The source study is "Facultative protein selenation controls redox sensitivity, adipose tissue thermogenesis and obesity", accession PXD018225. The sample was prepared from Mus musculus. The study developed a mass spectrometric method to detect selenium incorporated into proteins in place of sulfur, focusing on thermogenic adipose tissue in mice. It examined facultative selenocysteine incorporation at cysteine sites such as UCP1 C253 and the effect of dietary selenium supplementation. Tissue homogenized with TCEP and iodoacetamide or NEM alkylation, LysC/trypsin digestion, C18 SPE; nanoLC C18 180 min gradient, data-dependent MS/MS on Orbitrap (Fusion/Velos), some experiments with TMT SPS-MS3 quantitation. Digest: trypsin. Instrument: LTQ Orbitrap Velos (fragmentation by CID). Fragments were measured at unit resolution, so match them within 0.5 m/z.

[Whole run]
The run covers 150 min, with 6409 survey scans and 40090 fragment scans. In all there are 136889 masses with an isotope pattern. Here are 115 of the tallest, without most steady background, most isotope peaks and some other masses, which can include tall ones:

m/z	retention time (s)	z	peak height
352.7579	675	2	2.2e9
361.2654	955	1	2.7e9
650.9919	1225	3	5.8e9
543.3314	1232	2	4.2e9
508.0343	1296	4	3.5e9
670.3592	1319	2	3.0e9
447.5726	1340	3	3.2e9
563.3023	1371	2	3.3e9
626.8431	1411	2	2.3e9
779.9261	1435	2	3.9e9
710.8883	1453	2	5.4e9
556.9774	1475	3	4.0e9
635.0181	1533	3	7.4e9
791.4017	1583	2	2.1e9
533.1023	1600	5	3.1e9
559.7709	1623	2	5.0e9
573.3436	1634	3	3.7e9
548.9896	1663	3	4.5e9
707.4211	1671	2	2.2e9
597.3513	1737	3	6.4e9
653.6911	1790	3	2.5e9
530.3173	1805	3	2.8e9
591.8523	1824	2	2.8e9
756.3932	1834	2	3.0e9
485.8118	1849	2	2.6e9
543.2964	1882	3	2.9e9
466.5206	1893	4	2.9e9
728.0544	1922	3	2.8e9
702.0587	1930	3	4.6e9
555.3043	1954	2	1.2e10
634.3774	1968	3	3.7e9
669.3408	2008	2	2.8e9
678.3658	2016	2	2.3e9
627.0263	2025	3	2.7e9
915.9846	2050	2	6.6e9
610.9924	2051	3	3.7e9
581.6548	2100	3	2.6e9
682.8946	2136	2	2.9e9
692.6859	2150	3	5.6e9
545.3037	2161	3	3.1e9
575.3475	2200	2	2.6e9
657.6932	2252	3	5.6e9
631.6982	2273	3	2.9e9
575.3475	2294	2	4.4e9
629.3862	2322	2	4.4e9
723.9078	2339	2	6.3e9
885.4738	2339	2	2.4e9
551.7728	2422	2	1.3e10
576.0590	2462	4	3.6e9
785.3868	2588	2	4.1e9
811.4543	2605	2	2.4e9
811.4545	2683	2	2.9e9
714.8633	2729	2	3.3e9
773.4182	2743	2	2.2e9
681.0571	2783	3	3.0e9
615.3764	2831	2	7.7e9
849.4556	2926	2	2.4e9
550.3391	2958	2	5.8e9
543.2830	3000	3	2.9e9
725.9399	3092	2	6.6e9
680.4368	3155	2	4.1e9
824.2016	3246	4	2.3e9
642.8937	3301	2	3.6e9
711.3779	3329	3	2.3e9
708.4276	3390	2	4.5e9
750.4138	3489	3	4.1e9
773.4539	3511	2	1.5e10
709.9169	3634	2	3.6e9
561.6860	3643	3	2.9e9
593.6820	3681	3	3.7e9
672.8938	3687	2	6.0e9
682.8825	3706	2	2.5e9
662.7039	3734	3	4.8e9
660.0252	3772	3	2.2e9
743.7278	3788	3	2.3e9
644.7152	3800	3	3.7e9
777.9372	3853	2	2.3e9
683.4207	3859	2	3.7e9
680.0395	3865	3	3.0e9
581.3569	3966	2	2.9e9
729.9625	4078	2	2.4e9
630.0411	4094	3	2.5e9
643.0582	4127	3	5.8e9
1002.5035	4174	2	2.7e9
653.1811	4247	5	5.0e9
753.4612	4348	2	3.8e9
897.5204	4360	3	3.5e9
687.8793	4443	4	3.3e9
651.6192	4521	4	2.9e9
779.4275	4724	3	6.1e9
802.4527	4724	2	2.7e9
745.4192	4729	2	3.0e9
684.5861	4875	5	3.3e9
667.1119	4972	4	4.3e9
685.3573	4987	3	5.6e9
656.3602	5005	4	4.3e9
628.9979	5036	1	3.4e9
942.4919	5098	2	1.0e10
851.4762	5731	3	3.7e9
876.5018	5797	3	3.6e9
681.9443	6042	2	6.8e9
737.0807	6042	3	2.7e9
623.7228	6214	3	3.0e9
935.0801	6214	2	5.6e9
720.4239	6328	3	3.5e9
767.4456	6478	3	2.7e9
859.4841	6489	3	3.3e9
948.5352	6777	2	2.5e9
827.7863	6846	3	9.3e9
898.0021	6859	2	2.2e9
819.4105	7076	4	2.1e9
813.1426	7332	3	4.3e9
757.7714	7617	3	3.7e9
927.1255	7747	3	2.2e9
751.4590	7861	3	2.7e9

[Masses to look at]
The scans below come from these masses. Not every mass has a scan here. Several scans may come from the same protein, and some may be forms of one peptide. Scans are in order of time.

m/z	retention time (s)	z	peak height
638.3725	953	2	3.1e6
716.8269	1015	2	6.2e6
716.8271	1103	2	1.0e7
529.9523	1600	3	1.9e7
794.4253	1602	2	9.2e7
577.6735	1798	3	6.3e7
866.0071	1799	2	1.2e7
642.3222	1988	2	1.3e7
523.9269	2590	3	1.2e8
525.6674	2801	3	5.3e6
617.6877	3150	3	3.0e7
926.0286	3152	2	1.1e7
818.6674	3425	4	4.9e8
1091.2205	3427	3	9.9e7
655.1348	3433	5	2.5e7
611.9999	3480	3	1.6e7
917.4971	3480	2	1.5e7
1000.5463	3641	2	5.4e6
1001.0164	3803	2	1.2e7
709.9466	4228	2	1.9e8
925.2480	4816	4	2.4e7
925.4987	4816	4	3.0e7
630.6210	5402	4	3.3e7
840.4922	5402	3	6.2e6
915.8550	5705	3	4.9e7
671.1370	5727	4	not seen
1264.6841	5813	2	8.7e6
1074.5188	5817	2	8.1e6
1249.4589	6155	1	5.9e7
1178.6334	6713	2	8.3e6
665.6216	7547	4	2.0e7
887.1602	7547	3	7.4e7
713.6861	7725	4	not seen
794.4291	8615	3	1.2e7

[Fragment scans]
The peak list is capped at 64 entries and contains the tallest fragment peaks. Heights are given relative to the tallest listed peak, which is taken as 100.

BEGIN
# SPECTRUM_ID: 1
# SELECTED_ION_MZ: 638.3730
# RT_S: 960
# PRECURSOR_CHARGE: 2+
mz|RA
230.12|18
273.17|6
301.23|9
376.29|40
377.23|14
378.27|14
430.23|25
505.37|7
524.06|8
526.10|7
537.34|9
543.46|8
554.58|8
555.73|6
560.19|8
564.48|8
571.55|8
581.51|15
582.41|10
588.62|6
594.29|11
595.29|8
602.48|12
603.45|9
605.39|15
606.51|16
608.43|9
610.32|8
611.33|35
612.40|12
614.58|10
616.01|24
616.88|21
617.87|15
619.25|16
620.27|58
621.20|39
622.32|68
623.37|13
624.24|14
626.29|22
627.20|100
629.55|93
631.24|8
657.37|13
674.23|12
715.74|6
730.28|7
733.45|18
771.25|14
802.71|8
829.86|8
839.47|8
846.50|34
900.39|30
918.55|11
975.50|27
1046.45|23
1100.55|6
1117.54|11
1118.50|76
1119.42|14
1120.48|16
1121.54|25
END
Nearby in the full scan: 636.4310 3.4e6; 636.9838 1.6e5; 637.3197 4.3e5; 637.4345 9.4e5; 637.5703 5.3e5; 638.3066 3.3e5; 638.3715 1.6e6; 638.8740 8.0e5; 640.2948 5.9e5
Call: [TMT6plex]-AELNNEK[TMT6plex] [good, 90%]
Annotated peaks: [(376.29, "y1"), (505.37, "y2"), (619.25, "y3"), (733.45, "y4"), (846.50, "y5"), (975.50, "y6"), (301.23, "b1"), (430.23, "b2"), (543.46, "b3"), (657.37, "b4"), (900.39, "b6"), (273.17, "a1"), (629.55, "precursor-H2O²⁺"), (377.23, "y1 M+1")]

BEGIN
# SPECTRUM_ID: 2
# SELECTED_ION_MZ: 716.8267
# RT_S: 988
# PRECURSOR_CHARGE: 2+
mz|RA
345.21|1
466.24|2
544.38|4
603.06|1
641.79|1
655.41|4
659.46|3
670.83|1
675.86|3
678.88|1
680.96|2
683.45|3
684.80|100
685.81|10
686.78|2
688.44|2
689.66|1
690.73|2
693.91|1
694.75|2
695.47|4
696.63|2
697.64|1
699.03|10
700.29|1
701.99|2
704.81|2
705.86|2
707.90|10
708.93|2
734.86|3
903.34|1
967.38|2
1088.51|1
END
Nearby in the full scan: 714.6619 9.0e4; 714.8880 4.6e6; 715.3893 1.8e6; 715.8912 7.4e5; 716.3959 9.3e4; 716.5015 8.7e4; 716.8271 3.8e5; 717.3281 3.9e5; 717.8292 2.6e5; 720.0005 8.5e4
Call: [TMT6plex]-DQM[Oxidation]SMEGFSR [tentative, 45%]; alternatively [TMT6plex]-DQMSM[Oxidation]EGFSR [speculative, 15%]
The doubt is over which residue is modified.
Annotated peaks for the first candidate: [(466.24, "y4"), (707.90, "precursor-H2O²⁺")]

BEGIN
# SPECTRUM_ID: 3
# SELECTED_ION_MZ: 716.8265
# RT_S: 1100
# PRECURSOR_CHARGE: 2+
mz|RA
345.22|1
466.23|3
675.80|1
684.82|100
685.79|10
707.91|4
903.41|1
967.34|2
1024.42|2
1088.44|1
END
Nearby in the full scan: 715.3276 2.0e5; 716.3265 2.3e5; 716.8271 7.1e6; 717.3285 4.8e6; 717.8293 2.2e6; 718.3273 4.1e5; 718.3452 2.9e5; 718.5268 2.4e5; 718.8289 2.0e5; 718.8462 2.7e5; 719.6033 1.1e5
Call: [TMT6plex]-DQM[Oxidation]SMEGFSR [tentative, 45%]; alternatively [TMT6plex]-DQMSM[Oxidation]EGFSR [tentative, 40%]
The doubt is over which residue is modified.
Annotated peaks for the first candidate: [(466.23, "y4"), (1088.44, "y9"), (345.22, "b1"), (967.34, "b6"), (1024.42, "b7"), (707.91, "precursor-H2O²⁺")]

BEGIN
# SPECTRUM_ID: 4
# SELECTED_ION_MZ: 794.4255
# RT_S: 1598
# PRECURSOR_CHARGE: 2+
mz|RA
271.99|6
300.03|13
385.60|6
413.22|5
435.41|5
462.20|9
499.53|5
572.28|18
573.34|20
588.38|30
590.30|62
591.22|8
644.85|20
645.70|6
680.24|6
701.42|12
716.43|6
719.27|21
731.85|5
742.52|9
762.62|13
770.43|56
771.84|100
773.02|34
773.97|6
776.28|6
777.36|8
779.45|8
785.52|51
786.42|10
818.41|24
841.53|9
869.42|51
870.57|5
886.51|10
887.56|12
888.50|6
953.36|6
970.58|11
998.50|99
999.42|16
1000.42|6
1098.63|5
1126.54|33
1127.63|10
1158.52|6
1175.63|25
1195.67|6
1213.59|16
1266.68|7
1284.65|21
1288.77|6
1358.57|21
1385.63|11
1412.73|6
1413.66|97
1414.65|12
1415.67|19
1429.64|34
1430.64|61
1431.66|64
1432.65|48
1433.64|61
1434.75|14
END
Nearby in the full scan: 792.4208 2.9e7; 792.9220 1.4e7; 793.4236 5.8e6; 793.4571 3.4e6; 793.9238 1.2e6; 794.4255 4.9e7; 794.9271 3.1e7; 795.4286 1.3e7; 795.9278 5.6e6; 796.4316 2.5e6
Call: C[Nethylmaleimide]AIK[TMT6plex]VEQSAER [firm, 99%]
Annotated peaks: [(462.20, "y4"), (590.30, "y5"), (719.27, "y6"), (818.41, "y7"), (1175.63, "y8"), (588.38, "y8²⁺"), (1288.77, "y9"), (644.85, "y9²⁺"), (300.03, "b2"), (413.22, "b3"), (770.43, "b4"), (869.42, "b5"), (435.41, "b5²⁺"), (998.50, "b6"), (1126.54, "b7"), (1213.59, "b8"), (1284.65, "b9"), (1413.66, "b10"), (572.28, "y5-H2O"), (1158.52, "y8-NH3"), (1195.67, "b8-H2O"), (1266.68, "b9-H2O"), (271.99, "a2"), (742.52, "a4"), (1098.63, "a7"), (1385.63, "a10"), (785.52, "precursor-H2O²⁺"), (591.22, "y5 M+1"), (870.57, "b5 M+1"), (999.42, "b6 M+1"), (1127.63, "b7 M+1"), (1414.65, "b10 M+1")]

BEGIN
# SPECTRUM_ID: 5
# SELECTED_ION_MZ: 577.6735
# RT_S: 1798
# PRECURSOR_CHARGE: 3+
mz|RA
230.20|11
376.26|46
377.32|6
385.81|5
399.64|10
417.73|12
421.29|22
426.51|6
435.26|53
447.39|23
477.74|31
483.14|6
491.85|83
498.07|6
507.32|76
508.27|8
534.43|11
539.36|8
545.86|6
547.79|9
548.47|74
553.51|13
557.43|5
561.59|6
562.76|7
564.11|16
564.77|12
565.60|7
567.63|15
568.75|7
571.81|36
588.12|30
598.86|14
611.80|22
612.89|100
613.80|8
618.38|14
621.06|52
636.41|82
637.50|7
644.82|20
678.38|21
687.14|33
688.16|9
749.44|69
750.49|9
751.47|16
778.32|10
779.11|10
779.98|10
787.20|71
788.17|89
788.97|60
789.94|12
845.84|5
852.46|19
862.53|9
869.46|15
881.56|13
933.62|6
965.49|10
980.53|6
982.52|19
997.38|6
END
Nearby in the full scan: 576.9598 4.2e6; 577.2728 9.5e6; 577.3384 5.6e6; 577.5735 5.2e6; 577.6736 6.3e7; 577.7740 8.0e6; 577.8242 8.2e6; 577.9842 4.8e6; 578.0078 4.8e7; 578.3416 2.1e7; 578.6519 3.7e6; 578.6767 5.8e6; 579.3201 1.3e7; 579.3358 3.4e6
Call: [TMT6plex]-NRGPGSAILEMK[TMT6plex] [firm, 99%]
Annotated peaks: [(376.26, "y1"), (507.32, "y2"), (636.41, "y3"), (749.44, "y4"), (862.53, "y5"), (933.62, "y6"), (588.12, "y9²⁺"), (557.43, "b3"), (399.64, "b6²⁺"), (869.46, "b7"), (435.26, "b7²⁺"), (982.52, "b8"), (491.85, "b8²⁺"), (548.47, "b9²⁺"), (612.89, "b10²⁺"), (678.38, "b11²⁺"), (618.38, "y3-H2O"), (852.46, "b7-NH3"), (965.49, "b8-NH3"), (571.81, "precursor-H2O³⁺"), (377.32, "y1 M+1"), (508.27, "y2 M+1"), (637.50, "y3 M+1"), (750.49, "y4 M+1")]

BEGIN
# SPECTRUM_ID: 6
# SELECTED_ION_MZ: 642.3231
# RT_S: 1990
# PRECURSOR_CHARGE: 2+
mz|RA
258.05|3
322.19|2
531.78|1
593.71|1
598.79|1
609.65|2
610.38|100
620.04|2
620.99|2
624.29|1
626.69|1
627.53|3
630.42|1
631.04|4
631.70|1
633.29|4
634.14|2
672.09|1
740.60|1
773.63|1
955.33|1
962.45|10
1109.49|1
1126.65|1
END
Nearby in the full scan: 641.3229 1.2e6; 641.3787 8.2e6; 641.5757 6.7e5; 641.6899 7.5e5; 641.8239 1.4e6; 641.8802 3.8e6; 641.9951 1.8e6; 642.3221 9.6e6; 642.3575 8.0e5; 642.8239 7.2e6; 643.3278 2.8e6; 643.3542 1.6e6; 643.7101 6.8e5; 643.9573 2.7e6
Call: [TMT6plex]-VYC[Nethylmaleimide]LEM[Oxidation]R [tentative, 55%]
Annotated peaks: [(962.45, "b5"), (1109.49, "b6"), (633.29, "precursor-H2O²⁺")]

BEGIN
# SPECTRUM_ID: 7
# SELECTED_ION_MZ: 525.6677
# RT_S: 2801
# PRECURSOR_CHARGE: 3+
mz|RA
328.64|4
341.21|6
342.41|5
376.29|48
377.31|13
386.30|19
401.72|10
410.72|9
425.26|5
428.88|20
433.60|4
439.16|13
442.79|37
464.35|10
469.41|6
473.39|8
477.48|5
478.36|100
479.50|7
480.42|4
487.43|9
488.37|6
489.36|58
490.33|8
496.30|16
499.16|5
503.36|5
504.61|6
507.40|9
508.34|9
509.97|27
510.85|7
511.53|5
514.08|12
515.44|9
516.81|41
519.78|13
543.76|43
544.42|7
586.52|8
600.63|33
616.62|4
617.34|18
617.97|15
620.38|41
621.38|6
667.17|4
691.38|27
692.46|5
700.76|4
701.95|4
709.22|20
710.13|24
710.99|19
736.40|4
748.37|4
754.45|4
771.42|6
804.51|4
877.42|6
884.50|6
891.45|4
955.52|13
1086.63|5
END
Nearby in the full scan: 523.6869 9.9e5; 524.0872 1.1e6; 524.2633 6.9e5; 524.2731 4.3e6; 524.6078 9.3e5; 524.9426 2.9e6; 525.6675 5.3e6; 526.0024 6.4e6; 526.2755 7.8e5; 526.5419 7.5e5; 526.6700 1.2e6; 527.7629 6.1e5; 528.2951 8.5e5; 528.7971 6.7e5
Call: [TMT6plex]-RNALSLAMLK[TMT6plex] [firm, 99%]
Annotated peaks: [(376.29, "y1"), (489.36, "y2"), (620.38, "y3"), (691.38, "y4"), (804.51, "y5"), (386.30, "b1"), (771.42, "b5"), (884.50, "b6"), (442.79, "b6²⁺"), (955.52, "b7"), (478.36, "b7²⁺"), (1086.63, "b8"), (543.76, "b8²⁺"), (600.63, "b9²⁺"), (586.52, "y9-H2O²⁺"), (754.45, "b5-NH3"), (519.78, "precursor-H2O³⁺"), (377.31, "y1 M+1"), (490.33, "y2 M+1"), (621.38, "y3 M+1"), (692.46, "y4 M+1")]

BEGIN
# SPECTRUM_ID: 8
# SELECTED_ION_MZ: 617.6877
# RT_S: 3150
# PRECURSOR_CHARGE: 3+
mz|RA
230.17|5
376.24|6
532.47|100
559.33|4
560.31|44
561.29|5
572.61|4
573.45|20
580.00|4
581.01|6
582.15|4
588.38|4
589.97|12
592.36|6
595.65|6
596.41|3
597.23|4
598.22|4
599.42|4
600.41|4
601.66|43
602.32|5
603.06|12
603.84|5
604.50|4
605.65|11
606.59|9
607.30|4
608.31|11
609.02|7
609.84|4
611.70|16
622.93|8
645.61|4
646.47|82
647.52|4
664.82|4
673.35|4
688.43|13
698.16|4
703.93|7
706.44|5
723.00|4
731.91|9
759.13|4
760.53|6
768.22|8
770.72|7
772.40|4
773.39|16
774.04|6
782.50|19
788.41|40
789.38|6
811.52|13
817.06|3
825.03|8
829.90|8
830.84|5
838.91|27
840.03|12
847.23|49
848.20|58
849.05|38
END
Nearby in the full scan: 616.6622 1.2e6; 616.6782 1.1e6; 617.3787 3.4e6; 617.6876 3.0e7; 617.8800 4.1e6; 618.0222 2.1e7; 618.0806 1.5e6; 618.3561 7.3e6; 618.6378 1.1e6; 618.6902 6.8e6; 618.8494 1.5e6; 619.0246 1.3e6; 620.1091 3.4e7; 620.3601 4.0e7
Call: [TMT6plex]-SQDLDK[TMT6plex]VMSTLR [firm, 99%]
Annotated peaks: [(607.30, "y5"), (706.44, "y6"), (532.47, "y7²⁺"), (589.97, "y8²⁺"), (646.47, "y9²⁺"), (703.93, "y10²⁺"), (560.31, "b3"), (673.35, "b4"), (788.41, "b5"), (573.45, "b6²⁺"), (622.93, "b7²⁺"), (731.91, "b9²⁺"), (782.50, "b10²⁺"), (838.91, "b11²⁺"), (773.39, "b10-H2O²⁺"), (688.43, "b8²⁺ or y6-H2O"), (611.70, "precursor-H2O³⁺"), (561.29, "b3 M+1"), (789.38, "b5 M+1")]

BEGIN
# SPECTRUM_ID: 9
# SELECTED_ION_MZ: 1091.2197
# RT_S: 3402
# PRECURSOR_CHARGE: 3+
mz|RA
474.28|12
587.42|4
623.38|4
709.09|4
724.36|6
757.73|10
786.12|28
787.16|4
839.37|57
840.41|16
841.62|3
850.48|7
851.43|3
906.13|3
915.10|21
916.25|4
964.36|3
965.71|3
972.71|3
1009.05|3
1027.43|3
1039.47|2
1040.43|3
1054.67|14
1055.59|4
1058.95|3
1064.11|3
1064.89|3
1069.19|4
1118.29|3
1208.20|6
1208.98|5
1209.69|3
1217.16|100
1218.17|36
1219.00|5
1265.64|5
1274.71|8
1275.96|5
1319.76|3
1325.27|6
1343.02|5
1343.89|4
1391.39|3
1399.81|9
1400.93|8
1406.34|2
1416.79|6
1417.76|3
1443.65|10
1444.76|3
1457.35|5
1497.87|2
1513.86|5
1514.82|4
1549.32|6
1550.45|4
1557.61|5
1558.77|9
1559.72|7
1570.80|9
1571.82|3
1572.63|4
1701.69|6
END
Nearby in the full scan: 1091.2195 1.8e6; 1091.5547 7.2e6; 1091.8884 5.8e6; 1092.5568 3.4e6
Call: [TMT6plex]-EDIHDPTYQDEEGPPPK[TMT6plex]LEYVWR [firm, 99%]
Annotated peaks: [(623.38, "y4"), (1319.76, "y8"), (1416.79, "y9"), (1513.86, "y10"), (757.73, "y10²⁺"), (1570.80, "y11"), (786.12, "y11²⁺"), (850.48, "y12²⁺"), (915.10, "y13²⁺"), (972.71, "y14²⁺"), (1217.16, "y18²⁺"), (1274.71, "y19²⁺"), (1457.35, "y22²⁺"), (474.28, "b2"), (587.42, "b3"), (724.36, "b4"), (839.37, "b5"), (1443.65, "b10"), (1572.63, "b11"), (1701.69, "b12"), (1325.27, "b19²⁺"), (1549.32, "b22²⁺"), (1265.64, "y19-H2O²⁺"), (1399.81, "y21²⁺ or y9-NH3"), (840.41, "b5 M+1"), (1417.76, "y9 M+1"), (1444.76, "b10 M+1"), (1514.82, "y10 M+1"), (1571.82, "y11 M+1")]

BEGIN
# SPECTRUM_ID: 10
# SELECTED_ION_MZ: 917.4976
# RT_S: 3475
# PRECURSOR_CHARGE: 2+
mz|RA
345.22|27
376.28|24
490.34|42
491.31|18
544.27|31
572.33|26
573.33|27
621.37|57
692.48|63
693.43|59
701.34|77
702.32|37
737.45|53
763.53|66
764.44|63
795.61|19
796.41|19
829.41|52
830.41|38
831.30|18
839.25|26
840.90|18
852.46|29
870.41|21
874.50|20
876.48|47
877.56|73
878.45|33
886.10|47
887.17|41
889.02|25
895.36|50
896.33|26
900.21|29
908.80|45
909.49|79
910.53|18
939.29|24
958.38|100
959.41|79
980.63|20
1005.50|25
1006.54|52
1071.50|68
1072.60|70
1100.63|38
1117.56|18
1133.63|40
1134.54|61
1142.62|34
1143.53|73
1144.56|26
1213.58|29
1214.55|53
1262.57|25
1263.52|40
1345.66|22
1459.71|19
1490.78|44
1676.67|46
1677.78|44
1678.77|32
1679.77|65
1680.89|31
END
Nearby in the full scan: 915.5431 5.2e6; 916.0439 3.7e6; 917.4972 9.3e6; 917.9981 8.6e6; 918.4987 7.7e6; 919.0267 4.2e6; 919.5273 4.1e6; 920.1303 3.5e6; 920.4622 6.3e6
Call: [TMT6plex]-DNLEQEIAAMNK[TMT6plex] [firm, 99%]
Annotated peaks: [(376.28, "y1"), (490.34, "y2"), (621.37, "y3"), (692.48, "y4"), (763.53, "y5"), (876.48, "y6"), (1005.50, "y7"), (1133.63, "y8"), (1262.57, "y9"), (345.22, "b1"), (572.33, "b3"), (701.34, "b4"), (829.41, "b5"), (958.38, "b6"), (1071.50, "b7"), (1142.62, "b8"), (1213.58, "b9"), (544.27, "a3"), (908.80, "precursor-H2O²⁺"), (491.31, "y2 M+1"), (702.32, "b4 M+1")]

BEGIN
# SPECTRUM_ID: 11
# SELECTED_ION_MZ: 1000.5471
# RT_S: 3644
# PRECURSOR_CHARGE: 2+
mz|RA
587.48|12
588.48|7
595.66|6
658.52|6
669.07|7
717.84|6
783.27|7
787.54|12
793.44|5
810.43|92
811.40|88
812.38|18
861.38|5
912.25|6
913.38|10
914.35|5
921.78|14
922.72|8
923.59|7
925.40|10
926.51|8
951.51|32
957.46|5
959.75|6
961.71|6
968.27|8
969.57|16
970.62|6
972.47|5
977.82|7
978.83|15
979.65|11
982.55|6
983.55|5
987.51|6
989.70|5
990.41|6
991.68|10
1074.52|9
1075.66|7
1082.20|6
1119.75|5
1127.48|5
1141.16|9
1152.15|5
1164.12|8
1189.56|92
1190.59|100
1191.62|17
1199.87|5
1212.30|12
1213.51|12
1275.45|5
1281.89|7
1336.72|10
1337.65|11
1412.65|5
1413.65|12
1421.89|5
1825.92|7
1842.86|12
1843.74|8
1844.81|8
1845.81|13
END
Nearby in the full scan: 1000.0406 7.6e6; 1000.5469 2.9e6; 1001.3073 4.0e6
Call: [TMT6plex]-K[TMT6plex]AESAEDFPMLFR with an M+1 precursor [firm, 99%]
Annotated peaks: [(810.43, "y6"), (925.40, "y7"), (1212.30, "y10"), (1412.65, "y12"), (587.48, "b1"), (658.52, "b2"), (787.54, "b3"), (1074.52, "b6"), (1189.56, "b7"), (1336.72, "b8"), (793.44, "y6-NH3"), (1075.66, "b6 M+1")]

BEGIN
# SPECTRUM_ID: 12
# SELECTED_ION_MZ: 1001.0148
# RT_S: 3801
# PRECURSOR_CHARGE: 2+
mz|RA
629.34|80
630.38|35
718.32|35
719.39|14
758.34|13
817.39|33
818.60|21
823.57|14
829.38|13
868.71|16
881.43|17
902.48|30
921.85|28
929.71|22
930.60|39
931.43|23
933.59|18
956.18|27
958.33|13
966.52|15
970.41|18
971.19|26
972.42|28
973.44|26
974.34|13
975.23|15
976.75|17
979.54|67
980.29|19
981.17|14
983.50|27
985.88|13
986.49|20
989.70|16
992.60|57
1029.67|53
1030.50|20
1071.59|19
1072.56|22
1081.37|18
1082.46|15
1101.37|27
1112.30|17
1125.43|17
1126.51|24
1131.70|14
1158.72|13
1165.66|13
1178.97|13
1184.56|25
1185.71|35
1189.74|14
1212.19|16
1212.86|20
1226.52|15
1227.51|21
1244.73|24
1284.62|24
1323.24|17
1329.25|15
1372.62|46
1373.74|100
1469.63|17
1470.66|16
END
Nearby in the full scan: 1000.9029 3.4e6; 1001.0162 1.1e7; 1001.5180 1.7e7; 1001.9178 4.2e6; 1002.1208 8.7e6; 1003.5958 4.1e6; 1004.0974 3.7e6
Call: [TMT6plex]-SNTGEVIVTLEPC[Nethylmaleimide]ER [firm, 99%]
Annotated peaks: [(629.34, "y4"), (758.34, "y5"), (972.42, "y7"), (1071.59, "y8"), (1184.56, "y9"), (718.32, "b5"), (817.39, "b6"), (930.60, "b7"), (1029.67, "b8"), (1372.62, "b11"), (1469.63, "y12 or b12"), (630.38, "y4 M+1"), (719.39, "b5 M+1"), (931.43, "b7 M+1"), (1030.50, "b8 M+1")]

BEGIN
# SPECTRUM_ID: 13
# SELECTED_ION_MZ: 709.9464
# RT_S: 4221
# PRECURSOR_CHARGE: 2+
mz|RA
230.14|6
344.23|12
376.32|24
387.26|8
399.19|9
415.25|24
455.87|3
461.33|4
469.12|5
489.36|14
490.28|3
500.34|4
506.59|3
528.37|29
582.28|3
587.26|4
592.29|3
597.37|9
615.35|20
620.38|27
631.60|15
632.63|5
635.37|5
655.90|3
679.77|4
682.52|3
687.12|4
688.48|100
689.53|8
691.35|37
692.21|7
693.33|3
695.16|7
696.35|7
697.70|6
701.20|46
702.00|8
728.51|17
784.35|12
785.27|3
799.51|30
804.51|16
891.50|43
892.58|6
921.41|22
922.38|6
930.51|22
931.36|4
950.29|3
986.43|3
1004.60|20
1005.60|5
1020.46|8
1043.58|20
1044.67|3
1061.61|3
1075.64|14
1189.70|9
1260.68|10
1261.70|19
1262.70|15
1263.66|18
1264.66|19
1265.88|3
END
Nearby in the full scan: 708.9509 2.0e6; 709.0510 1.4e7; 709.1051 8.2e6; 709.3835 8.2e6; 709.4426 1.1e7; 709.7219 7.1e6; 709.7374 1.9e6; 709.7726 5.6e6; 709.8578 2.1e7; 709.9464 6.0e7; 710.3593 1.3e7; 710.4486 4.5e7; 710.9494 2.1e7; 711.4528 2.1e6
Against scan 7, the neutral mass is about 156.10 Da lighter. Recurring here: scan 7's y1, y2, y3, y4 and y5. Shifted by that mass: scan 7's b5 to 615.35 (b4 here), b6 to 728.51 (b5 here), b7 to 799.51 (b6 here), b8 to 930.51 (b7 here).
Call: [TMT6plex]-NALSLAMLK[TMT6plex] [firm, 99%]
Annotated peaks: [(376.32, "y1"), (489.36, "y2"), (620.38, "y3"), (691.35, "y4"), (804.51, "y5"), (891.50, "y6"), (1004.60, "y7"), (1075.64, "y8"), (344.23, "b1"), (415.25, "b2"), (528.37, "b3"), (615.35, "b4"), (728.51, "b5"), (799.51, "b6"), (930.51, "b7"), (1043.58, "b8"), (597.37, "b4-H2O"), (387.26, "a2"), (500.34, "a3"), (701.20, "precursor-H2O²⁺"), (490.28, "y2 M+1"), (692.21, "y4 M+1"), (892.58, "y6 M+1"), (931.36, "b7 M+1"), (1005.60, "y7 M+1"), (1044.67, "b8 M+1")]

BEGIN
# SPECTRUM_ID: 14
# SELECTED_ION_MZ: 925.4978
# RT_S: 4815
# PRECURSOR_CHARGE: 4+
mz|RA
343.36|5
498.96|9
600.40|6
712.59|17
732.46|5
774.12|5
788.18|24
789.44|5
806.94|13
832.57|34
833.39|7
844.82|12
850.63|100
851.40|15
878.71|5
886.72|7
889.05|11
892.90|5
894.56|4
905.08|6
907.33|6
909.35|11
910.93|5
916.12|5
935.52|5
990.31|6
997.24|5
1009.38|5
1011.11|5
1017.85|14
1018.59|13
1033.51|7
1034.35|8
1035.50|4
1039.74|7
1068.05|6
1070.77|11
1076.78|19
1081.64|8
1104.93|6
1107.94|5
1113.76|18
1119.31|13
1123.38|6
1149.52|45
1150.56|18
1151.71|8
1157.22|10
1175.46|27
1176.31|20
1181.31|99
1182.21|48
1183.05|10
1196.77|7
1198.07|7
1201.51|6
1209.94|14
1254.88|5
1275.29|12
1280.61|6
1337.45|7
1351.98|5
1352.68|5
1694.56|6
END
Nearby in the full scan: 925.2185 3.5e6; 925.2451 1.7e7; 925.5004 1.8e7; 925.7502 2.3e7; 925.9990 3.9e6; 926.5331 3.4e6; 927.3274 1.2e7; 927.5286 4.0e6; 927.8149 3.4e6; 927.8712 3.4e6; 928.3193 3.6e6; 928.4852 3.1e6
Call: [TMT6plex]-LQEMGFVDMGPENK[TMT6plex]PLSLQETYEAK[TMT6plex]R with an M+1 precursor [firm, 98%]
Annotated peaks: [(732.46, "y4"), (498.96, "y6²⁺"), (832.57, "y12²⁺"), (1011.11, "y13²⁺"), (1068.05, "y14²⁺"), (712.59, "y14³⁺"), (1181.31, "y16²⁺"), (1209.94, "y17²⁺"), (806.94, "y17³⁺"), (1275.29, "y18²⁺"), (850.63, "y18³⁺"), (889.05, "y19³⁺"), (1076.78, "y24³⁺"), (1119.31, "y25³⁺"), (343.36, "b1"), (600.40, "b3"), (935.52, "b6"), (1034.35, "b7"), (1149.52, "b8"), (1280.61, "b9"), (1337.45, "b10"), (1017.85, "b14²⁺"), (1123.38, "b16²⁺"), (1351.98, "b20²⁺"), (1175.46, "b25³⁺"), (1070.77, "y24-H2O³⁺"), (788.18, "b5 or y16³⁺"), (1035.50, "b7 M+1"), (1150.56, "b8 M+1")]

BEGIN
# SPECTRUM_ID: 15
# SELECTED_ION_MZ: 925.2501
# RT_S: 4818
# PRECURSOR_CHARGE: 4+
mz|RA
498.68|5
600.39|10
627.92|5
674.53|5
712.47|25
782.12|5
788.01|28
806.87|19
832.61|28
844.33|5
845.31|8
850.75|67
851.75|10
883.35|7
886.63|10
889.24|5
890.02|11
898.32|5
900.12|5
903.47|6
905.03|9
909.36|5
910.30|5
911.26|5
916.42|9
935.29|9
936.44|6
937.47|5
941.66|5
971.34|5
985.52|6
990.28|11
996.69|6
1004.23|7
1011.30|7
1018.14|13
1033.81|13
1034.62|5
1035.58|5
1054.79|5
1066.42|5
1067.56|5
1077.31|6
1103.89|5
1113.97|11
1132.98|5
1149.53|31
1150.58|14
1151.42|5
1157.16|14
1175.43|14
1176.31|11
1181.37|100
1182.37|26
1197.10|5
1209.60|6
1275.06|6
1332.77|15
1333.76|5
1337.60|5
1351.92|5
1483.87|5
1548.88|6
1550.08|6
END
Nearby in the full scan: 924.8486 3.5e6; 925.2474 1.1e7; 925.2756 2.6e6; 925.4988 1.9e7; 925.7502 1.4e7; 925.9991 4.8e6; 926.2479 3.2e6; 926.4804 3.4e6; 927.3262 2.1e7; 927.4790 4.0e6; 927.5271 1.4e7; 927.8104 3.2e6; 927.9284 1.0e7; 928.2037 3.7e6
Call: [TMT6plex]-LQEMGFVDMGPENK[TMT6plex]PLSLQETYEAK[TMT6plex]R [firm, 99%]
Annotated peaks: [(498.68, "y6²⁺"), (832.61, "y12²⁺"), (712.47, "y14³⁺"), (1181.37, "y16²⁺"), (788.01, "y16³⁺"), (1209.60, "y17²⁺"), (806.87, "y17³⁺"), (1275.06, "y18²⁺"), (850.75, "y18³⁺"), (1332.77, "y19²⁺"), (1033.81, "y23³⁺"), (600.39, "b3"), (935.29, "b6"), (1149.53, "b8"), (1337.60, "b10"), (1018.14, "b14²⁺"), (1066.42, "b15²⁺"), (1483.87, "b22²⁺"), (1175.43, "b25³⁺"), (1113.97, "b16-H2O²⁺"), (936.44, "b6 M+1"), (1150.58, "b8 M+1")]

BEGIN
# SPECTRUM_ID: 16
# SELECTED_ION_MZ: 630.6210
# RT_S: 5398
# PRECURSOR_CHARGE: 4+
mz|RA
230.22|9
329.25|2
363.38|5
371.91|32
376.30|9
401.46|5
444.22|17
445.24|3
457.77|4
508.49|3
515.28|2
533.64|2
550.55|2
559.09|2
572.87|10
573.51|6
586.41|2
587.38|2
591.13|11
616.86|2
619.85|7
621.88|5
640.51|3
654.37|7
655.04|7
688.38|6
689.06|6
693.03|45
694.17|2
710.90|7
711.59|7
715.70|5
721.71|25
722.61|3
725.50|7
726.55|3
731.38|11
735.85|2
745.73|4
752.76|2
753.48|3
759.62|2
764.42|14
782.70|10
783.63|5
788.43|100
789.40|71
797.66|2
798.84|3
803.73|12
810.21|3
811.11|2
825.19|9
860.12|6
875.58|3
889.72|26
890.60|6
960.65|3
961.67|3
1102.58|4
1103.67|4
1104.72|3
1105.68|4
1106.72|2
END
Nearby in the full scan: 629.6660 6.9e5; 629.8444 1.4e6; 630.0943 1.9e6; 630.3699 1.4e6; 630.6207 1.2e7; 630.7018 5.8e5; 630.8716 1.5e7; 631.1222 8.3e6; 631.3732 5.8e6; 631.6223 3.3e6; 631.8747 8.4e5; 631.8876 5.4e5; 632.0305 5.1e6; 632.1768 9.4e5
Call: [TMT6plex]-VDK[TMT6plex]ITEYLC[Nethylmaleimide]EPLRK[TMT6plex] [firm, 99%]
Annotated peaks: [(376.30, "y1"), (371.91, "y4²⁺"), (688.38, "y8²⁺"), (803.73, "y10²⁺"), (860.12, "y11²⁺"), (693.03, "y12³⁺"), (731.38, "y13³⁺"), (329.25, "b1"), (444.22, "b2"), (572.87, "b6²⁺"), (654.37, "b7²⁺"), (710.90, "b8²⁺"), (825.19, "b9²⁺"), (889.72, "b10²⁺"), (445.24, "b2 M+1")]

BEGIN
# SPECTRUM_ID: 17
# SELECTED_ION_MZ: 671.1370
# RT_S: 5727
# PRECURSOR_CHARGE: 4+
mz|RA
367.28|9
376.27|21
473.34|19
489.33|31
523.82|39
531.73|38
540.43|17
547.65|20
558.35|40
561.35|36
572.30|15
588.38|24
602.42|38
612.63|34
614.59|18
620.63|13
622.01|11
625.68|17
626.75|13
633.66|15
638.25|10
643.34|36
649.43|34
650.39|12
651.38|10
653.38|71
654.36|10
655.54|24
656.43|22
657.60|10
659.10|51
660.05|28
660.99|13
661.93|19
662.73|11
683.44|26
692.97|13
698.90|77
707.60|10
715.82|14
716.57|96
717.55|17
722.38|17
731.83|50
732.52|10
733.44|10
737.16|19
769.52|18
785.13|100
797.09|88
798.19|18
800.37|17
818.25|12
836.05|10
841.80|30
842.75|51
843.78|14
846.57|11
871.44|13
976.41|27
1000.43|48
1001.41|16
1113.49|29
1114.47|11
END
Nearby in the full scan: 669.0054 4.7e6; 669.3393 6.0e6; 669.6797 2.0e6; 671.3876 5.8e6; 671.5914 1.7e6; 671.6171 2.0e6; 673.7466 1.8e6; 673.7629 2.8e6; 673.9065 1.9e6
Call: [TMT6plex]-AISAC[Nethylmaleimide]AELHDLK[TMT6plex]EEVLK[TMT6plex] [firm, 99%]
Annotated peaks: [(376.27, "y1"), (489.33, "y2"), (588.38, "y3"), (846.57, "y5"), (602.42, "y6²⁺"), (659.10, "y7²⁺"), (716.57, "y8²⁺"), (785.13, "y9²⁺"), (523.82, "y9³⁺"), (841.80, "y10²⁺"), (561.35, "y10³⁺"), (572.30, "b4"), (800.37, "b5"), (871.44, "b6"), (1000.43, "b7"), (1113.49, "b8"), (625.68, "b9²⁺"), (683.44, "b10²⁺"), (612.63, "b12³⁺"), (698.90, "b14³⁺"), (731.83, "b15³⁺"), (473.34, "a3"), (1001.41, "b7 M+1"), (1114.47, "b8 M+1")]

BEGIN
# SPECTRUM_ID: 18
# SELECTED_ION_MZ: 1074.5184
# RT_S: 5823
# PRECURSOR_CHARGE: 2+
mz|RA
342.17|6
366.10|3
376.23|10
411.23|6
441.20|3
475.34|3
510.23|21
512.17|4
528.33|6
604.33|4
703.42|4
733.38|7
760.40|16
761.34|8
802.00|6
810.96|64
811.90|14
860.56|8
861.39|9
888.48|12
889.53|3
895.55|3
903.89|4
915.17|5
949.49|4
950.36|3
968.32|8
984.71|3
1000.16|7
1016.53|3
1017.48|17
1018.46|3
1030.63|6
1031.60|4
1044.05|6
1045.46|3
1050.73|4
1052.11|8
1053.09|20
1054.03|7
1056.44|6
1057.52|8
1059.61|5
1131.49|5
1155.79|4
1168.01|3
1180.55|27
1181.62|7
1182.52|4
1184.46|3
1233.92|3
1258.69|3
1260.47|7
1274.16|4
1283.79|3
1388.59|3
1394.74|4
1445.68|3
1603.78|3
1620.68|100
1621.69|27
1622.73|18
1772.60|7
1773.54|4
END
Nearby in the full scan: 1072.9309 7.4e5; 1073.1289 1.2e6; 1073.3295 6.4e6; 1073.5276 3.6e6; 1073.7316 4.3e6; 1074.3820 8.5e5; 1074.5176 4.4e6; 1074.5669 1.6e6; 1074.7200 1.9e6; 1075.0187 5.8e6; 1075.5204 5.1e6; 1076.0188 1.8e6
Call: C[Nethylmaleimide]ISVPEDVYEQGC[Nethylmaleimide]VK[TMT6plex] [firm, 99%]
Annotated peaks: [(376.23, "y1"), (475.34, "y2"), (703.42, "y3"), (760.40, "y4"), (888.48, "y5"), (1017.48, "y6"), (1180.55, "y7"), (1394.74, "y9"), (1620.68, "y11"), (810.96, "y11²⁺"), (860.56, "y12²⁺"), (903.89, "y13²⁺"), (342.17, "b2"), (528.33, "b4"), (968.32, "b8"), (1131.49, "b9"), (1260.47, "b10"), (1388.59, "b11"), (1445.68, "b12"), (1772.60, "b14"), (1603.78, "y11-NH3"), (411.23, "b3-H2O"), (510.23, "b4-H2O"), (761.34, "y4 M+1"), (889.53, "y5 M+1"), (1018.46, "y6 M+1"), (1181.62, "y7 M+1"), (1621.69, "y11 M+1"), (1773.54, "b14 M+1")]

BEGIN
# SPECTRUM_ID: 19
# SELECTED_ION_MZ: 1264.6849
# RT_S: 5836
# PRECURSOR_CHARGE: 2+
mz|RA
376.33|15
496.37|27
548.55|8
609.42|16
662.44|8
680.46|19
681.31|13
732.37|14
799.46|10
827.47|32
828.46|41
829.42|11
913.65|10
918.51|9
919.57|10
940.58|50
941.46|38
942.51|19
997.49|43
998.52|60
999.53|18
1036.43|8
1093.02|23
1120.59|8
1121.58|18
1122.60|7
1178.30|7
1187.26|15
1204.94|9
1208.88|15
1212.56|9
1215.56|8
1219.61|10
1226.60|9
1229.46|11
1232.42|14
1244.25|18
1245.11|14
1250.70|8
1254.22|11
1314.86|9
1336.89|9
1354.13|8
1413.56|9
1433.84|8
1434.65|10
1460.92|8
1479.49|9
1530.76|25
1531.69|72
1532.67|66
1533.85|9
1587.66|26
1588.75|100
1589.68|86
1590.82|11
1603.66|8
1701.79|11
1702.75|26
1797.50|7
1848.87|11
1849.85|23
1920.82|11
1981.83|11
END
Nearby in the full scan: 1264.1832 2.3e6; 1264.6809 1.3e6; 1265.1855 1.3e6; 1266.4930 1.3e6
Call: [TMT6plex]-HEIAFLGPPSEAMWALGDK[TMT6plex] with an M+1 precursor [firm, 99%]
Annotated peaks: [(376.33, "y1"), (548.55, "y3"), (732.37, "y5"), (918.51, "y6"), (1120.59, "y8"), (1336.89, "y10"), (1433.84, "y11"), (1530.76, "y12"), (496.37, "b2"), (609.42, "b3"), (680.46, "b4"), (827.47, "b5"), (940.58, "b6"), (997.49, "b7"), (662.44, "b4-H2O"), (1848.87, "b15-H2O"), (799.46, "a5"), (1250.70, "a10"), (941.46, "b6 M+1")]

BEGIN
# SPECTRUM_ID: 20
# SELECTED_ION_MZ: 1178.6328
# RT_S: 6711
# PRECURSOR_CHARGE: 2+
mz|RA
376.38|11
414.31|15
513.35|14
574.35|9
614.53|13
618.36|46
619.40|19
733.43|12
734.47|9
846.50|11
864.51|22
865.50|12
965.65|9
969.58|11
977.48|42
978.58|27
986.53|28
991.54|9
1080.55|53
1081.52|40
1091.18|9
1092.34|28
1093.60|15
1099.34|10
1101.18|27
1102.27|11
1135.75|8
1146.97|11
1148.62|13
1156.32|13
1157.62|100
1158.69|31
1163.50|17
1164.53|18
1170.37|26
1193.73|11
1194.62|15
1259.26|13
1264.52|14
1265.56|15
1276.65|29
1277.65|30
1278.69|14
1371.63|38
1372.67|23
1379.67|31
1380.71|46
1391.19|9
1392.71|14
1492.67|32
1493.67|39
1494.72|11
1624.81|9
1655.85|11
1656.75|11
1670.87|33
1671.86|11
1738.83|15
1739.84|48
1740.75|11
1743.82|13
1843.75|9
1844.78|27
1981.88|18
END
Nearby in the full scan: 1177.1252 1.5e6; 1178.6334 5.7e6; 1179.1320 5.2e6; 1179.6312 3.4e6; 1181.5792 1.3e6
Call: [TMT6plex]-LAVTSYTDIADLMDAGNK[TMT6plex] [firm, 99%]
Annotated peaks: [(376.38, "y1"), (618.36, "y4"), (733.43, "y5"), (977.48, "y7"), (1163.50, "y9"), (1276.65, "y10"), (1492.67, "y12"), (1655.85, "y13"), (1843.75, "y15"), (414.31, "b2"), (513.35, "b3"), (965.65, "b7"), (1080.55, "b8"), (1193.73, "b9"), (1264.52, "b10"), (1379.67, "b11"), (1738.83, "b14"), (846.50, "b6-H2O"), (864.51, "b6 or y6"), (619.40, "y4 M+1"), (978.58, "y7 M+1"), (1081.52, "b8 M+1"), (1656.75, "y13 M+1")]

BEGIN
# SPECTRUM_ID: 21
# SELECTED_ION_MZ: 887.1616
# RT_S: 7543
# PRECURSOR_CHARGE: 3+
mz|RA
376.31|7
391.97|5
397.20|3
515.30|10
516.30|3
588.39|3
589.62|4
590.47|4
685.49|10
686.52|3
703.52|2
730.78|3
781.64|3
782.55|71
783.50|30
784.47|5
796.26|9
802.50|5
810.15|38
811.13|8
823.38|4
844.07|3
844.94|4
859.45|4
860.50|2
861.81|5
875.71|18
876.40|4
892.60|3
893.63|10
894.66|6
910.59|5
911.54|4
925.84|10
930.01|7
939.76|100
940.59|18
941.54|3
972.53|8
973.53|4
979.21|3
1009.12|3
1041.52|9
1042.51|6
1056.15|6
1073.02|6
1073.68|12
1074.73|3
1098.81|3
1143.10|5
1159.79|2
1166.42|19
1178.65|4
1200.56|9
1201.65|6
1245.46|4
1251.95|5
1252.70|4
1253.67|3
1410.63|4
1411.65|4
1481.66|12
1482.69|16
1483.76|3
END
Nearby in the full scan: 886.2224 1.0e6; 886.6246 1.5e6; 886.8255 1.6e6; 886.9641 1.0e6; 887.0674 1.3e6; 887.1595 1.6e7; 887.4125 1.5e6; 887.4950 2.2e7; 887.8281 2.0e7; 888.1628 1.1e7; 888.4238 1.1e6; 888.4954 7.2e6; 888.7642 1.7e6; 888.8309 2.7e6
Call: [TMT6plex]-LGDGMVGLC[Nethylmaleimide]PLAHMQPPLVK[TMT6plex] [firm, 99%]
Annotated peaks: [(376.31, "y1"), (588.39, "y3"), (685.49, "y4"), (782.55, "y5"), (910.59, "y6"), (1041.52, "y7"), (1178.65, "y8"), (1073.02, "y17²⁺"), (515.30, "b3"), (802.50, "b6"), (859.45, "b7"), (972.53, "b8"), (1200.56, "b9"), (1410.63, "b11"), (1481.66, "b12"), (810.15, "b13²⁺"), (875.71, "b14²⁺"), (939.76, "b15²⁺"), (893.63, "y6-NH3"), (516.30, "b3 M+1"), (686.52, "y4 M+1"), (783.50, "y5 M+1"), (860.50, "b7 M+1"), (894.66, "y6-NH3 M+1"), (911.54, "y6 M+1"), (973.53, "b8 M+1"), (1042.51, "y7 M+1"), (1201.65, "b9 M+1"), (1411.65, "b11 M+1")]

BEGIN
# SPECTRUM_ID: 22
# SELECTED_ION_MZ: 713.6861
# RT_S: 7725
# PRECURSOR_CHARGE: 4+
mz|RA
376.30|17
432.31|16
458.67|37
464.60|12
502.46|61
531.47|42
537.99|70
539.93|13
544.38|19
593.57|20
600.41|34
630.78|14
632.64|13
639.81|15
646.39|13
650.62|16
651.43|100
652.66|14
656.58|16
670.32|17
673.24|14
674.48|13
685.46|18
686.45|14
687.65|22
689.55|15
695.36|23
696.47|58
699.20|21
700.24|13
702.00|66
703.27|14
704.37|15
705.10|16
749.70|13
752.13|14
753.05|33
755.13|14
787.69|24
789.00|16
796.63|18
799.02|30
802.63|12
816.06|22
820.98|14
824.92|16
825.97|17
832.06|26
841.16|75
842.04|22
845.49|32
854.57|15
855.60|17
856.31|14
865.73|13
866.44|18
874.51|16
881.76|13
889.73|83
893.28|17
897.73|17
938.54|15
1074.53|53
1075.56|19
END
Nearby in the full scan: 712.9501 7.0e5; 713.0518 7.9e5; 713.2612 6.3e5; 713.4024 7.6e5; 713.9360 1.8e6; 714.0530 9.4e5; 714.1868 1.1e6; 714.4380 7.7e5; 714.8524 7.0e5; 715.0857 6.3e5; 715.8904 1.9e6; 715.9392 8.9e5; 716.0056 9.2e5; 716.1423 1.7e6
Call: [TMT6plex]-K[TMT6plex]LAPPLVTLLSGEPEVQYVALR [firm, 99%]
Annotated peaks: [(1074.53, "y9"), (537.99, "y9²⁺"), (630.78, "y11²⁺"), (539.93, "b6²⁺"), (696.47, "b9²⁺"), (753.05, "b10²⁺"), (796.63, "b11²⁺"), (889.73, "b13²⁺"), (787.69, "y14²⁺ or b11-H2O²⁺"), (1075.56, "y9 M+1")]

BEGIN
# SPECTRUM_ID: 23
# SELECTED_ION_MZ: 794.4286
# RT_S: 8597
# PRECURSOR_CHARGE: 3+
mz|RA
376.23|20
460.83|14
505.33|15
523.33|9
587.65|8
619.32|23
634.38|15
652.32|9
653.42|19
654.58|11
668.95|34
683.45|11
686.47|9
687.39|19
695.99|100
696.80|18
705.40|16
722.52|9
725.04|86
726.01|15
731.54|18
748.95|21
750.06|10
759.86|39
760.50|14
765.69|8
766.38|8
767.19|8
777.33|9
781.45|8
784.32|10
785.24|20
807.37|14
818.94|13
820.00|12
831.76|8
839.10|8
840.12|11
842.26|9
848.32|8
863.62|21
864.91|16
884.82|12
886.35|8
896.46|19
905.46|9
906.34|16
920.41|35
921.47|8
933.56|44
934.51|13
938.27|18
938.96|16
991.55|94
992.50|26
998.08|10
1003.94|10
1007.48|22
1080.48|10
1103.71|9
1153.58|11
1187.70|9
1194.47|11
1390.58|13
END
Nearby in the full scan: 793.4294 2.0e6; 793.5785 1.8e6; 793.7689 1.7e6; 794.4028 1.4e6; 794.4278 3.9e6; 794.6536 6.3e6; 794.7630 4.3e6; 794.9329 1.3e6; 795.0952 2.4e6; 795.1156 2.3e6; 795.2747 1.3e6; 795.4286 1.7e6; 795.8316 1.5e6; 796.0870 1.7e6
Call: [TMT6plex]-FYLPGLAPVNFC[Nethylmaleimide]AEEK[TMT6plex] [firm, 99%]
Annotated peaks: [(376.23, "y1"), (505.33, "y2"), (634.38, "y3"), (705.40, "y4"), (933.56, "y5"), (1080.48, "y6"), (1194.47, "y7"), (695.99, "y9²⁺"), (731.54, "y10²⁺"), (864.91, "y13²⁺"), (653.42, "b3"), (920.41, "b6"), (991.55, "b7"), (1187.70, "b9"), (725.04, "b11²⁺"), (839.10, "b12²⁺"), (938.96, "b14²⁺"), (807.37, "b5 or y12-H2O²⁺"), (934.51, "y5 M+1"), (992.50, "b7 M+1")]

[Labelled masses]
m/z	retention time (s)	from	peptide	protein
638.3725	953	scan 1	[TMT6plex]-AELNNEK[TMT6plex]	Ap2b1
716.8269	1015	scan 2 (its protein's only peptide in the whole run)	[TMT6plex]-DQM[Oxidation]SMEGFSR (only a guess)	Plcb3, if the peptide is right (rests on one peptide)
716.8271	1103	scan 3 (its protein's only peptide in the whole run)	[TMT6plex]-DQM[Oxidation]SMEGFSR (site uncertain)	Plcb3 (rests on one peptide)
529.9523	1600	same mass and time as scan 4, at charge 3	C[Nethylmaleimide]AIK[TMT6plex]VEQSAER	Ap2b1 (or a close relative)
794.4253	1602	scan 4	C[Nethylmaleimide]AIK[TMT6plex]VEQSAER	Ap2b1 (or a close relative)
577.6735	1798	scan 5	[TMT6plex]-NRGPGSAILEMK[TMT6plex]	Vps41
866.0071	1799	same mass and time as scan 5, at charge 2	[TMT6plex]-NRGPGSAILEMK[TMT6plex]	Vps41
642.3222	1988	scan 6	[TMT6plex]-VYC[Nethylmaleimide]LEM[Oxidation]R (uncertain)	Mfn2, if the peptide is right
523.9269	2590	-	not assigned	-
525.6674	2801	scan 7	[TMT6plex]-RNALSLAMLK[TMT6plex]	Echdc3
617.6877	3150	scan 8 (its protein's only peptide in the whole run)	[TMT6plex]-SQDLDK[TMT6plex]VMSTLR	Nif3l1 (rests on one peptide)
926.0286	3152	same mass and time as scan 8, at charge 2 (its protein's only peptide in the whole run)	[TMT6plex]-SQDLDK[TMT6plex]VMSTLR	Nif3l1 (rests on one peptide)
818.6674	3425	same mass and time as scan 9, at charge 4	[TMT6plex]-EDIHDPTYQDEEGPPPK[TMT6plex]LEYVWR	Scd1
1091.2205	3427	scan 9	[TMT6plex]-EDIHDPTYQDEEGPPPK[TMT6plex]LEYVWR	Scd1
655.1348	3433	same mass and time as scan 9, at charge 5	[TMT6plex]-EDIHDPTYQDEEGPPPK[TMT6plex]LEYVWR	Scd1
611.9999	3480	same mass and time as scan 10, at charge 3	[TMT6plex]-DNLEQEIAAMNK[TMT6plex]	Mfn2
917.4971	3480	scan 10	[TMT6plex]-DNLEQEIAAMNK[TMT6plex]	Mfn2
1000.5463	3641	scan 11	[TMT6plex]-K[TMT6plex]AESAEDFPMLFR with an M+1 precursor	Acacb
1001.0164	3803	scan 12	[TMT6plex]-SNTGEVIVTLEPC[Nethylmaleimide]ER	Kif1b (or a close relative)
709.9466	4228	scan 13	[TMT6plex]-NALSLAMLK[TMT6plex]	Echdc3
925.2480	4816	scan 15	[TMT6plex]-LQEMGFVDMGPENK[TMT6plex]PLSLQETYEAK[TMT6plex]R	Septin10
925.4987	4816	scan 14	[TMT6plex]-LQEMGFVDMGPENK[TMT6plex]PLSLQETYEAK[TMT6plex]R with an M+1 precursor	Septin10
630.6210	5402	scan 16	[TMT6plex]-VDK[TMT6plex]ITEYLC[Nethylmaleimide]EPLRK[TMT6plex]	Ap2b1 (or a close relative)
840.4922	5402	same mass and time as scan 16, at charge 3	[TMT6plex]-VDK[TMT6plex]ITEYLC[Nethylmaleimide]EPLRK[TMT6plex]	Ap2b1 (or a close relative)
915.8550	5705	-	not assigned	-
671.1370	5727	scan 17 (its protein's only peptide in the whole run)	[TMT6plex]-AISAC[Nethylmaleimide]AELHDLK[TMT6plex]EEVLK[TMT6plex]	Pald1 (rests on one peptide)
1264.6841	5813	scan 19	[TMT6plex]-HEIAFLGPPSEAMWALGDK[TMT6plex] with an M+1 precursor	Acacb
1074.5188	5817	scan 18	C[Nethylmaleimide]ISVPEDVYEQGC[Nethylmaleimide]VK[TMT6plex]	Acacb
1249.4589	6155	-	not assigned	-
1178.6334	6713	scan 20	[TMT6plex]-LAVTSYTDIADLMDAGNK[TMT6plex]	Kif1b (or a close relative)
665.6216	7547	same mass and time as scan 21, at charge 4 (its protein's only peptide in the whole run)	[TMT6plex]-LGDGMVGLC[Nethylmaleimide]PLAHMQPPLVK[TMT6plex]	Fastkd5 (rests on one peptide)
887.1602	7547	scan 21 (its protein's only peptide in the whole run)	[TMT6plex]-LGDGMVGLC[Nethylmaleimide]PLAHMQPPLVK[TMT6plex]	Fastkd5 (rests on one peptide)
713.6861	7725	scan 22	[TMT6plex]-K[TMT6plex]LAPPLVTLLSGEPEVQYVALR	Ap2b1
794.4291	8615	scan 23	[TMT6plex]-FYLPGLAPVNFC[Nethylmaleimide]AEEK[TMT6plex]	Tm9sf2

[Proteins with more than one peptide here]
- Scans 1, 4, 16 and 22: 4 peptides of AP-2 complex subunit beta (Ap2b1, Q9DBG3). These scans cover residues 20-26, 115-128, 283-304 and 380-390 of its 937 residues. 2 of the peptides could also come from a close relative.
- Scans 7 and 13: 2 peptides of Enoyl-CoA hydratase domain-containing protein 3, mitochondrial (Echdc3, Q9D7J9). These scans cover residues 67-76 of its 300 residues.
- Scans 11, 18 and 19: 3 peptides of Acetyl-CoA carboxylase 2 (Acacb, E9Q4Z2). These scans cover residues 357-375, 411-425 and 456-468 of its 2448 residues.
- Scans 12 and 20: 2 peptides of Isoform 3 of Kinesin-like protein KIF1B (Kif1b, Q60575-3). These scans cover residues 184-201 and 542-556 of its 1150 residues. Each could also come from a close relative.